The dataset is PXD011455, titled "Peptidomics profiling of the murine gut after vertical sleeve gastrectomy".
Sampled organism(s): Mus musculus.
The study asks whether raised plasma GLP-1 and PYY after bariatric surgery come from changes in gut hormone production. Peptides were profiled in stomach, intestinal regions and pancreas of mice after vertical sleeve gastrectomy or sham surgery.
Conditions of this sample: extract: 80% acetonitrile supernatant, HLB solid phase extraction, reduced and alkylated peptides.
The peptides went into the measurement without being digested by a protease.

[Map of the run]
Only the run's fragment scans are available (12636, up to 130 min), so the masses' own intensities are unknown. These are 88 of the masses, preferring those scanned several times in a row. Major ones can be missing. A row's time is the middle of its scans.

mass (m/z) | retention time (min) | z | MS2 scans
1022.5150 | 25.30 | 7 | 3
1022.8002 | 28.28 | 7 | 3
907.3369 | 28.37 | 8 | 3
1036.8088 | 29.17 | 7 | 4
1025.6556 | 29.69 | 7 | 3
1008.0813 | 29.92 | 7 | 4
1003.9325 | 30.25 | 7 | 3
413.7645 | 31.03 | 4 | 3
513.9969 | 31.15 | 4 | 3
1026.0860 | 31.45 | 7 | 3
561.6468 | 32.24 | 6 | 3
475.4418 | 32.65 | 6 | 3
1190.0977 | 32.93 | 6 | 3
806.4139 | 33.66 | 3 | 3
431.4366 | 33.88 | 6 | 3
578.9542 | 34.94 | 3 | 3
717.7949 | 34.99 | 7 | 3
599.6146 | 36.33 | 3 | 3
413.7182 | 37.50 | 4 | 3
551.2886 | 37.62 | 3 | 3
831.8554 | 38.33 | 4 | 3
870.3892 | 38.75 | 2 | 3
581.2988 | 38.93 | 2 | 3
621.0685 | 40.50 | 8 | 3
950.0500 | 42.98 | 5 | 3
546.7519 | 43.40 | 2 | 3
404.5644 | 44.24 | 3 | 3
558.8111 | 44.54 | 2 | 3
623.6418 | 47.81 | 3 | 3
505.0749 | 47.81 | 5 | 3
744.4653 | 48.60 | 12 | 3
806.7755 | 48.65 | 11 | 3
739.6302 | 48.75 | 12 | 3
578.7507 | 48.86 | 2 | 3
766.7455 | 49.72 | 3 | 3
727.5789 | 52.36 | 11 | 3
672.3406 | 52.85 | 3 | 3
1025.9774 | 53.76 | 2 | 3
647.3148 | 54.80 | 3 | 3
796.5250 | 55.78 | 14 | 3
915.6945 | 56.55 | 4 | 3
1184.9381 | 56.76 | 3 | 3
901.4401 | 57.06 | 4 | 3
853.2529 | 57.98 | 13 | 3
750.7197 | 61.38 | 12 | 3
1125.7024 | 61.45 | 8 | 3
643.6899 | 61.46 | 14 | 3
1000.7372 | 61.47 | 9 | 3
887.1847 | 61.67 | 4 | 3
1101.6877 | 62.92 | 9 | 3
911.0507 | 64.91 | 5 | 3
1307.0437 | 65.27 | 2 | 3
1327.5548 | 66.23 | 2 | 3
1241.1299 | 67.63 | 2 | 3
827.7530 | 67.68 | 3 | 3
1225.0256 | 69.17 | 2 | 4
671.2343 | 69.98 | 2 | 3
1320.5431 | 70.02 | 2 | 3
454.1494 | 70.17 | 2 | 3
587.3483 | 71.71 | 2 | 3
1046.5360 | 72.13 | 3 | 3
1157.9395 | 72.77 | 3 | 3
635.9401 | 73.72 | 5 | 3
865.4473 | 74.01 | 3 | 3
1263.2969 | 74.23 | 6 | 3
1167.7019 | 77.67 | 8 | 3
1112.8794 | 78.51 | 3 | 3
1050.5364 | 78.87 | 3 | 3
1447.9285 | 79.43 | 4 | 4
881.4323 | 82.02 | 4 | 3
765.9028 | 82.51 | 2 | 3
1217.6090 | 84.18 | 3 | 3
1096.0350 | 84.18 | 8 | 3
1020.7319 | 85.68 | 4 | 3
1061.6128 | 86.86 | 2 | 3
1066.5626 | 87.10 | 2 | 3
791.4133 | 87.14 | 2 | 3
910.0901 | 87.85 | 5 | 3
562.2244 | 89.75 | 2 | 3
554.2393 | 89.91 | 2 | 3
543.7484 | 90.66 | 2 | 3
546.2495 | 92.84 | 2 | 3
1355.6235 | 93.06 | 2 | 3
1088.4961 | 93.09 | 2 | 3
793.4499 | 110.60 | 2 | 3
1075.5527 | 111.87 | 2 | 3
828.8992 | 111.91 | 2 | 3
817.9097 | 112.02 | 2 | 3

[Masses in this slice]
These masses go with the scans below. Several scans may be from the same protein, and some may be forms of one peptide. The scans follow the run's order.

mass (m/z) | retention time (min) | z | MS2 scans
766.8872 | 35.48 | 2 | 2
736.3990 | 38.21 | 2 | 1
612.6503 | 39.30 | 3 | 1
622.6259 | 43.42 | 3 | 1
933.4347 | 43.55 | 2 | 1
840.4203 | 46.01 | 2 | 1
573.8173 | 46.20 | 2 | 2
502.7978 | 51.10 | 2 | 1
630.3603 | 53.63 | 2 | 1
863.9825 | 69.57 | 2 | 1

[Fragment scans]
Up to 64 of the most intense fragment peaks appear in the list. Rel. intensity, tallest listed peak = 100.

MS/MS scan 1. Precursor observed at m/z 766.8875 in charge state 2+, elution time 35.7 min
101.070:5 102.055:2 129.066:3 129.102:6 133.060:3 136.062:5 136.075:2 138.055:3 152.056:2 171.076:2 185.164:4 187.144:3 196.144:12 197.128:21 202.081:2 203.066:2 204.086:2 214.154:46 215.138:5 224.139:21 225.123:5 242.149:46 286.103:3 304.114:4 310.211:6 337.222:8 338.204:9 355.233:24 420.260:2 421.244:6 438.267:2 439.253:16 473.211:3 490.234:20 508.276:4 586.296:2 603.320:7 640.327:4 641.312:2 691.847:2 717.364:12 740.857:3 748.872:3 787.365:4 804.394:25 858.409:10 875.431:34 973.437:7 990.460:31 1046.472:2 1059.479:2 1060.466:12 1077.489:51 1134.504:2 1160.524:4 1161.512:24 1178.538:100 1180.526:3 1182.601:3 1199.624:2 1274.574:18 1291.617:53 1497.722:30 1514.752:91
Peptide matches:
* QLITSDASNIRNSN [almost certain, 99%]
Fragment assignments: 101.070 a(1); 133.060 y(1); 187.144 int. IT-CO; 197.128 int. IT-H2O; 202.081 y(2)-H2O; 203.066 y(2)-NH3; 214.154 a(2); 215.138 int. IT; 224.139 b(2)-H2O; 225.123 b(2)-NH3; 242.149 b(2); 286.103 int. TSD-H2O; 304.114 int. TSD; 337.222 b(3)-H2O; 338.204 b(3)-NH3; 355.233 b(3); 438.267 b(4)-H2O; 439.253 b(4)-NH3; 473.211 y(4)-NH3; 490.234 y(4); 586.296 y(5)-NH3; 603.320 y(5); 640.327 b(6)-H2O; 641.312 b(6)-NH3; 691.847 b(13)-H2O++; 717.364 y(6); 787.365 y(7)-NH3; 804.394 y(7); 858.409 y(8)-NH3; 875.431 y(8); 973.437 y(9)-NH3; 990.460 y(9); 1059.479 y(10)-H2O; 1060.466 y(10)-NH3; 1077.489 y(10); 1160.524 y(11)-H2O; 1161.512 y(11)-NH3; 1178.538 y(11); 1182.601 b(11)-NH3; 1199.624 b(11); 1291.617 y(12)

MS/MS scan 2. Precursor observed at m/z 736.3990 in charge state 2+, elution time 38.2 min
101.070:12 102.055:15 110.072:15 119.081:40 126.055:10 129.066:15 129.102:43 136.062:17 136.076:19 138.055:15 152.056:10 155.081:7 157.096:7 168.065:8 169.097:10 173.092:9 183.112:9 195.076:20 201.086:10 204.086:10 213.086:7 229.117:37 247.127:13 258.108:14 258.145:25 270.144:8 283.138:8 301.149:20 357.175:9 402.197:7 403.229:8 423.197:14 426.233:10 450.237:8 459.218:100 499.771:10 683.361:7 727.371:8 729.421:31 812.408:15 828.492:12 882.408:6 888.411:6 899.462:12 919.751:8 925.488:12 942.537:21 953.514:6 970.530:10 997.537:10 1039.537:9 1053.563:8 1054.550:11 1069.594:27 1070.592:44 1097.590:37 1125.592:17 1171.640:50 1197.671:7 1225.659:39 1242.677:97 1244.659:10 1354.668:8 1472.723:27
Peptide matches:
* TQATQNVRVVGAEV [almost certain, 99%]
Fragment assignments: 101.070 Imm-Q; 102.055 Imm-E; 129.066 int. GA; 129.102 int. VG-CO; 155.081 int. AT-H2O; 157.096 int. VG; 173.092 int. AT; 201.086 int. AE; 213.086 b(2)-NH3; 229.117 y(2)-H2O; 247.127 y(2); 258.108 int. GAE; 283.138 b(3)-H2O; 301.149 b(3); 357.175 y(4)-H2O; 402.197 b(4); 450.237 b(8)++; 499.771 b(9)++; 729.421 y(7); 828.492 y(8); 899.462 b(8); 942.537 y(9); 1053.563 y(10)-NH3; 1070.592 y(10); 1171.640 y(11); 1197.671 a(12); 1225.659 b(12); 1242.677 y(12)
Probable co-eluting peptide: SSLM[+15.9949]NLEEKPAPAA, 2+, precursor 737.37. Ions: 258.145 y(3); 426.233 y(5); 812.408 y(8); 1039.537 y(10)

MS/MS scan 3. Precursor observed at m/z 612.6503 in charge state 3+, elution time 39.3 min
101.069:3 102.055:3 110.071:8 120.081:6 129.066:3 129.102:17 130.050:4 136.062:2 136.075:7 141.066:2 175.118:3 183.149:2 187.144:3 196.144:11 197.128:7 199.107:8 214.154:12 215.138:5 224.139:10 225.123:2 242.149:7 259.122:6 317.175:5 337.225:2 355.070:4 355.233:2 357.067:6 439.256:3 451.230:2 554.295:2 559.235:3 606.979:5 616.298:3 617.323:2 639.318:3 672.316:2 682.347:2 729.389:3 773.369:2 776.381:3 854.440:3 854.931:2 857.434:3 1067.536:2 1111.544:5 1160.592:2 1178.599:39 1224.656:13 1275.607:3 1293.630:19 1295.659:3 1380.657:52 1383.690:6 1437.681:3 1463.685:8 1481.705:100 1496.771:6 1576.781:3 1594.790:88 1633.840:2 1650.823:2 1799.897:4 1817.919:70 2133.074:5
Relative to scan 1, this peptide measures about 303.17 Da heavier. Shared peaks include scan 1's b(2) and b(3). Shifted by that mass: scan 1's y(8) to 1178.599 (y(10) here), y(9) to 1293.630 (y(11) here), y(10) to 1380.657 (y(12) here), y(11) to 1481.705 (y(13) here), y(12) to 1594.790 (y(14) here).
Peptide matches:
* QLITSDASNIRNSNFR [almost certain, 99%]
Fragment assignments: 101.069 a(1); 120.081 Imm-F; 175.118 y(1); 187.144 int. IT-CO; 197.128 int. IT-H2O; 214.154 a(2); 215.138 int. IT; 224.139 b(2)-H2O; 225.123 b(2)-NH3; 242.149 b(2); 337.225 b(3)-H2O; 355.233 b(3); 439.256 b(4)-NH3; 606.979 precursor-NH3+++; 776.381 y(6)-NH3; 854.440 y(15)++; 1160.592 y(10)-H2O; 1178.599 y(10); 1275.607 y(11)-H2O; 1293.630 y(11); 1295.659 b(12)-H2O; 1380.657 y(12); 1383.690 b(13)-NH3; 1463.685 y(13)-H2O; 1481.705 y(13); 1576.781 y(14)-H2O; 1594.790 y(14)

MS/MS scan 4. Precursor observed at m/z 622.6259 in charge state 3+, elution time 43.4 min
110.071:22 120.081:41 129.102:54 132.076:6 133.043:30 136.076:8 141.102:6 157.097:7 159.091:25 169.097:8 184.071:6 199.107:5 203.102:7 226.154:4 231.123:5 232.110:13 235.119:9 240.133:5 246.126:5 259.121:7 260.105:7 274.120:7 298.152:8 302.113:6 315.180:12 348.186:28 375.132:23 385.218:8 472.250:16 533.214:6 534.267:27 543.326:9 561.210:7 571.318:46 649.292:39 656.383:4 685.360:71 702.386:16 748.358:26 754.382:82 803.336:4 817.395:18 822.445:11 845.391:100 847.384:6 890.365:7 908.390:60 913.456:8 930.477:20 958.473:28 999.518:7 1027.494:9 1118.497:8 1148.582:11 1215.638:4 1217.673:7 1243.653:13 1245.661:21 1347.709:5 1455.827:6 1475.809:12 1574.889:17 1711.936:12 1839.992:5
Peptide matches:
* RVESVNC[+57.0215]IC[+57.0215]VDWKGGS [almost certain, 99%]
Fragment assignments: 120.081 b(2)-NH3++; 133.043 Imm-C(cam); 159.091 Imm-W; 232.110 int. C[+57.0215]V-CO; 246.126 int. C[+57.0215]I-CO; 259.121 y(5)-NH3++; 260.105 int. C[+57.0215]V; 274.120 int. C[+57.0215]I; 302.113 int. DW; 315.180 int. WK; 348.186 y(4); 375.132 int. C[+57.0215]VD; 385.218 b(3); 472.250 b(4); 534.267 y(5); 543.326 a(5); 561.210 int. C[+57.0215]VDW; 571.318 b(5); 649.292 y(6); 685.360 b(6); 748.358 y(7); 817.395 a(7); 845.391 b(7); 908.390 y(8); 930.477 a(8); 958.473 b(8); 1118.497 b(9)

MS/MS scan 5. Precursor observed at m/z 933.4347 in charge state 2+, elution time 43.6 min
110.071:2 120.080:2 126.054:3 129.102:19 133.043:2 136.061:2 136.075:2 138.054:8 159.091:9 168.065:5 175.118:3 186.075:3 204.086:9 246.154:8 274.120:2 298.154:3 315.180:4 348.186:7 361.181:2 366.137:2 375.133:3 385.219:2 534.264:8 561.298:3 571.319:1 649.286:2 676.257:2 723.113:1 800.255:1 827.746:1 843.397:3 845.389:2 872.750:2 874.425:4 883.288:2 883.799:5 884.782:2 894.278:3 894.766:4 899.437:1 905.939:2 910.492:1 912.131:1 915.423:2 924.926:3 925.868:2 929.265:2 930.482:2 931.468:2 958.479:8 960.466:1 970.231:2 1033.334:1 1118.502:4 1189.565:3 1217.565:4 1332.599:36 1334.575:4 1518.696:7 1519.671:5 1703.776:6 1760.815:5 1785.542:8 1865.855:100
The same neutral mass as scan 4, at another charge and at about the same time. Recurring here: that scan's b(3), b(5), b(7), b(8), b(9), y(4), y(5) and y(6).
Peptide matches:
* RVESVNC[+57.0215]IC[+57.0215]VDWKGGS [almost certain, 99%]
Fragment assignments: 133.043 Imm-C(cam); 159.091 Imm-W; 348.186 y(4); 375.133 int. C[+57.0215]VD; 385.219 b(3); 534.264 y(5); 571.319 b(5); 649.286 y(6); 843.397 b(14)-H2O++; 845.389 b(7); 924.926 precursor-NH3++; 930.482 a(8); 958.479 b(8); 1118.502 b(9); 1217.565 b(10); 1332.599 b(11); 1518.696 b(12); 1703.776 b(14); 1760.815 b(15); 1865.855 precursor

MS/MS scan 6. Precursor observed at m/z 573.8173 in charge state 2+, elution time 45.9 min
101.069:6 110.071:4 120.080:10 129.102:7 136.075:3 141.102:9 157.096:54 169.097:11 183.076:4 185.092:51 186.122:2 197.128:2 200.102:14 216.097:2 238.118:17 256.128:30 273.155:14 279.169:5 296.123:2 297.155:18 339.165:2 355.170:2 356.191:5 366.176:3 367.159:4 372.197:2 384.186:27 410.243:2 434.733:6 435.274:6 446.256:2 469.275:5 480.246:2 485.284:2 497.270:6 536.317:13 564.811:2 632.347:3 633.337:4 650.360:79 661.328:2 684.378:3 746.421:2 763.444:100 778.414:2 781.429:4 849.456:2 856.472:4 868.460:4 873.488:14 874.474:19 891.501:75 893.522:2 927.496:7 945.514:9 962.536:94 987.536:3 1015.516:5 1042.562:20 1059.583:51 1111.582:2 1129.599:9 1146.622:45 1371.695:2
Peptide matches:
* SPAQINTRFL [almost certain, 99%]
Fragment assignments: 120.080 Imm-F; 141.102 int. PA-CO; 157.096 a(2); 169.097 int. PA; 185.092 b(2); 200.102 int. AQ; 216.097 int. NT; 238.118 b(3)-H2O; 256.128 b(3); 279.169 y(2); 297.155 int. PAQ; 356.191 a(4); 366.176 b(4)-H2O; 367.159 b(4)-NH3; 372.197 int. NTR; 384.186 b(4); 434.733 b(8)++; 435.274 y(3); 446.256 y(7)++; 469.275 a(5); 480.246 b(5)-NH3; 485.284 int. INTR; 497.270 b(5); 536.317 y(4); 564.811 precursor-H2O++; 632.347 y(5)-H2O; 633.337 y(5)-NH3; 650.360 y(5); 746.421 y(6)-NH3; 763.444 y(6); 868.460 b(8); 873.488 y(7)-H2O; 874.474 y(7)-NH3; 891.501 y(7); 945.514 y(8)-NH3; 962.536 y(8); 1042.562 y(9)-NH3; 1059.583 y(9); 1146.622 precursor

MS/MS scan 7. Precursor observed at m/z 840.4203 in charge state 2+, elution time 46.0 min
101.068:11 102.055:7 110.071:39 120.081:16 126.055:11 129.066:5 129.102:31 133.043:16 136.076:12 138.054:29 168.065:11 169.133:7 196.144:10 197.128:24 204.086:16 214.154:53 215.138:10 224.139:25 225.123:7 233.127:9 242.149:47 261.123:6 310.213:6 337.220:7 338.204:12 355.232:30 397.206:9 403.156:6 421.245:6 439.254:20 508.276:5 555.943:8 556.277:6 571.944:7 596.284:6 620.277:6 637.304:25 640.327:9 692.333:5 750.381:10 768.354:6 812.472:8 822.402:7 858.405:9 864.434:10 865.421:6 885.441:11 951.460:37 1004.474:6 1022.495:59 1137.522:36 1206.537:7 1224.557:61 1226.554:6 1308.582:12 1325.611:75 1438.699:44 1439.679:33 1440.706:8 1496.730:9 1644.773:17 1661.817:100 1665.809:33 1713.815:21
Compared with scan 1, the neutral mass is about 147.07 Da heavier. Recurring here: that scan's b(2) and b(3). Shifted by that mass: scan 1's y(4) to 637.304 (y(5) here), y(5) to 750.381 (y(6) here), y(6) to 864.434 (y(7) here), y(7) to 951.460 (y(8) here), y(8) to 1022.495 (y(9) here).
Peptide matches:
* QLITSDASNIRNSNF [almost certain, 99%]
Fragment assignments: 120.081 Imm-F; 197.128 int. IT-H2O; 214.154 a(2); 215.138 int. IT; 224.139 b(2)-H2O; 225.123 b(2)-NH3; 242.149 b(2); 337.220 b(3)-H2O; 338.204 b(3)-NH3; 355.232 b(3); 439.254 b(4)-NH3; 620.277 y(5)-NH3; 637.304 y(5); 640.327 b(6)-H2O; 750.381 y(6); 864.434 y(7); 951.460 y(8); 1004.474 y(9)-H2O; 1022.495 y(9); 1137.522 y(10); 1206.537 y(11)-H2O; 1224.557 y(11); 1308.582 y(12)-NH3; 1325.611 y(12); 1438.699 y(13); 1496.730 b(14)-H2O

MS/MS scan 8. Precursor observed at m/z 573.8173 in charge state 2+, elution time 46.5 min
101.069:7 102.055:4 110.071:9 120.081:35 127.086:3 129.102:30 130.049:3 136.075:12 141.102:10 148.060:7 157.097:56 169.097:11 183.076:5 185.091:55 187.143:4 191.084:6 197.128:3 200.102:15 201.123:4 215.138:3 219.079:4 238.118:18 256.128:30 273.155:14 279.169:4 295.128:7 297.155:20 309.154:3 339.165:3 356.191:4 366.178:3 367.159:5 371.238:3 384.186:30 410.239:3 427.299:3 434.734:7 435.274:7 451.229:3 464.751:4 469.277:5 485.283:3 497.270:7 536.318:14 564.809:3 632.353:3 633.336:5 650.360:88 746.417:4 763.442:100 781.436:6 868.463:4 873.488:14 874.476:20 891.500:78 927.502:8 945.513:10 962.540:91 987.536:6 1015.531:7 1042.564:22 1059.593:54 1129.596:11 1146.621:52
The same precursor as scan 6. Recurring here: scan 6's y(2), y(3), y(4), y(5), y(6), y(7), y(8) and y(9).
Peptide matches:
* SPAQINTRFL [almost certain, 99%]
Fragment assignments: 101.069 Imm-Q; 120.081 Imm-F; 141.102 int. PA-CO; 157.097 a(2); 169.097 int. PA; 185.091 b(2); 200.102 int. AQ; 238.118 b(3)-H2O; 256.128 b(3); 279.169 y(2); 297.155 int. PAQ; 356.191 a(4); 366.178 b(4)-H2O; 367.159 b(4)-NH3; 384.186 b(4); 410.239 int. PAQI; 434.734 b(8)++; 435.274 y(3); 469.277 a(5); 485.283 int. INTR; 497.270 b(5); 536.318 y(4); 564.809 precursor-H2O++; 632.353 y(5)-H2O; 633.336 y(5)-NH3; 650.360 y(5); 746.417 y(6)-NH3; 763.442 y(6); 868.463 b(8); 873.488 y(7)-H2O; 874.476 y(7)-NH3; 891.500 y(7); 945.513 y(8)-NH3; 962.540 y(8); 987.536 a(9); 1015.531 b(9); 1042.564 y(9)-NH3; 1059.593 y(9); 1146.621 precursor

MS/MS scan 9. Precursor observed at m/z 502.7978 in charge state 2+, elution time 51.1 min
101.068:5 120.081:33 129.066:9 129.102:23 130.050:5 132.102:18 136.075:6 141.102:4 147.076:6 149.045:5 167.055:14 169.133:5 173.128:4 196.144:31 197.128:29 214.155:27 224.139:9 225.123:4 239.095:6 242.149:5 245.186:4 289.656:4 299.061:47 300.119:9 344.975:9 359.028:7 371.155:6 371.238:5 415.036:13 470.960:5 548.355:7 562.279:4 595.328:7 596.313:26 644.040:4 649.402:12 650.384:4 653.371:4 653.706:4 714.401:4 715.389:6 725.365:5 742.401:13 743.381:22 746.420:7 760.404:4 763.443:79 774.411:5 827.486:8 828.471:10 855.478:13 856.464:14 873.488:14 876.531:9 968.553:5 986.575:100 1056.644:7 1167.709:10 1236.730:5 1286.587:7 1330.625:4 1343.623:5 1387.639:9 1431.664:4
Peptide matches:
* QINTRFLL [almost certain, 99%]
Fragment assignments: 120.081 Imm-F; 132.102 y(1); 214.155 a(2); 224.139 b(2)-H2O; 225.123 b(2)-NH3; 242.149 b(2); 245.186 y(2); 548.355 y(4); 595.328 b(5)-H2O; 596.313 b(5)-NH3; 649.402 y(5); 742.401 b(6)-H2O; 743.381 b(6)-NH3; 746.420 y(6)-NH3; 760.404 b(6); 763.443 y(6); 855.478 b(7)-H2O; 856.464 b(7)-NH3; 873.488 b(7); 876.531 y(7)

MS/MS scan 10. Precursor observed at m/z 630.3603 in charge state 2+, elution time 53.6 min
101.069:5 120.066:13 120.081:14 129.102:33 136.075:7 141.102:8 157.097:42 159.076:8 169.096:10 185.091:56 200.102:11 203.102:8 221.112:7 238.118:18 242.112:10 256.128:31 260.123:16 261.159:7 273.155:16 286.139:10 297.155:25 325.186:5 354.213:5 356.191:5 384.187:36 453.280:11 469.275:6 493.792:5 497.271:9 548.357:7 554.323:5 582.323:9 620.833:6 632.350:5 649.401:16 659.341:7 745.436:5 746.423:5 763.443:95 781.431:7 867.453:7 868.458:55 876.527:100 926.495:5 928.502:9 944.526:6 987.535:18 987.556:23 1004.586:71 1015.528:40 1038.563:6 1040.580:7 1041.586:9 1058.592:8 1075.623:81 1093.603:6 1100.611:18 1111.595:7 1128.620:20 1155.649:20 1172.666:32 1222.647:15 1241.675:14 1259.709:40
Against scan 6, this peptide measures about 113.09 Da heavier. The peaks in common include that scan's b(2), b(3), b(4), b(5) and b(8). Shifted by that mass: that scan's y(3) to 548.357 (y(4) here), y(4) to 649.401 (y(5) here), y(5) to 763.443 (y(6) here), y(6) to 876.527 (y(7) here), y(7) to 1004.586 (y(8) here).
Peptide matches:
* SPAQINTRFLL [almost certain, 99%]
Fragment assignments: 101.069 Imm-Q; 120.081 Imm-F; 141.102 int. PA-CO; 157.097 a(2); 169.096 int. PA; 185.091 b(2); 200.102 int. AQ; 238.118 b(3)-H2O; 256.128 b(3); 261.159 int. FL; 297.155 int. PAQ; 356.191 a(4); 384.187 b(4); 469.275 a(5); 493.792 y(8)-H2O++; 497.271 b(5); 548.357 y(4); 649.401 y(5); 745.436 y(6)-H2O; 746.423 y(6)-NH3; 763.443 y(6); 868.458 b(8); 876.527 y(7); 987.535 a(9); 987.556 y(8)-NH3; 1004.586 y(8); 1015.528 b(9); 1058.592 y(9)-NH3; 1075.623 y(9); 1100.611 a(10); 1111.595 b(10)-NH3; 1128.620 b(10); 1155.649 y(10)-NH3; 1172.666 y(10); 1259.709 precursor

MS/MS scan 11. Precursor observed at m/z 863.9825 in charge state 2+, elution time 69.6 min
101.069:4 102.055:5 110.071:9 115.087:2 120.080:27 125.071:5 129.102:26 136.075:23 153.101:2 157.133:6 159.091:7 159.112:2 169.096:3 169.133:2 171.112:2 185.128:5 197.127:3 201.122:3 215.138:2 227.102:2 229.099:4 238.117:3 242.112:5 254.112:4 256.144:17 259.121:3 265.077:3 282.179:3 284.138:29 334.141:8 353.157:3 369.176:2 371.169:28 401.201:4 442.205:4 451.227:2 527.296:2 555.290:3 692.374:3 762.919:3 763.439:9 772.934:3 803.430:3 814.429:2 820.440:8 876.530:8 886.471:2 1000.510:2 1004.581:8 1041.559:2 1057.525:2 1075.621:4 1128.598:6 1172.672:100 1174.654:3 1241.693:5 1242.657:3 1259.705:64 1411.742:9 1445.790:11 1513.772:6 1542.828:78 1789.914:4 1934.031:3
Compared with scan 10, this peptide measures about 467.24 Da heavier. Recurring here: that scan's y(6), y(7), y(8), y(9) and y(10).
Peptide matches:
* ALPWSPAQINTRFLL [almost certain, 99%]
Fragment assignments: 101.069 Imm-Q; 120.080 Imm-F; 157.133 a(2); 159.091 Imm-W; 169.096 int. PA; 185.128 b(2); 256.144 int. PW-CO; 282.179 b(3); 284.138 int. PW; 353.157 int. PWS-H2O; 371.169 int. PWS; 442.205 int. WSPA; 527.296 a(5); 555.290 b(5); 762.919 y(13)-H2O++; 763.439 y(6); 876.530 y(7); 1004.581 y(8); 1075.621 y(9); 1172.672 y(10); 1241.693 y(11)-H2O; 1259.705 y(11); 1445.790 y(12); 1542.828 y(13)

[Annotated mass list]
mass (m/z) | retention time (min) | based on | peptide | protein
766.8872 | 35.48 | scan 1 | QLITSDASNIRNSN | Pnlip
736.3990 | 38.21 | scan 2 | TQATQNVRVVGAEV | Pnlip
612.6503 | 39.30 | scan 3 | QLITSDASNIRNSNFR | Pnlip
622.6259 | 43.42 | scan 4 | RVESVNC[+57.0215]IC[+57.0215]VDWKGGS | Pnlip
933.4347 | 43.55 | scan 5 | RVESVNC[+57.0215]IC[+57.0215]VDWKGGS | Pnlip
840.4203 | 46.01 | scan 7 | QLITSDASNIRNSNF | Pnlip
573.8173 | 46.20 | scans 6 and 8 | SPAQINTRFL | Pnlip
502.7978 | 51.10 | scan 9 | QINTRFLL | Pnlip
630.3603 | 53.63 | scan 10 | SPAQINTRFLL | Pnlip
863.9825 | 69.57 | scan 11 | ALPWSPAQINTRFLL | Pnlip

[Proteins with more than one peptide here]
- Scans 1, 2, 3, 4, 5, 6, 7, 8, 9, 10 and 11: 9 peptides of Pancreatic triacylglycerol lipase (Pnlip, Q6P8U6). These scans cover residues 43-57, 67-82, 112-127 and 132-145 of its 465 residues.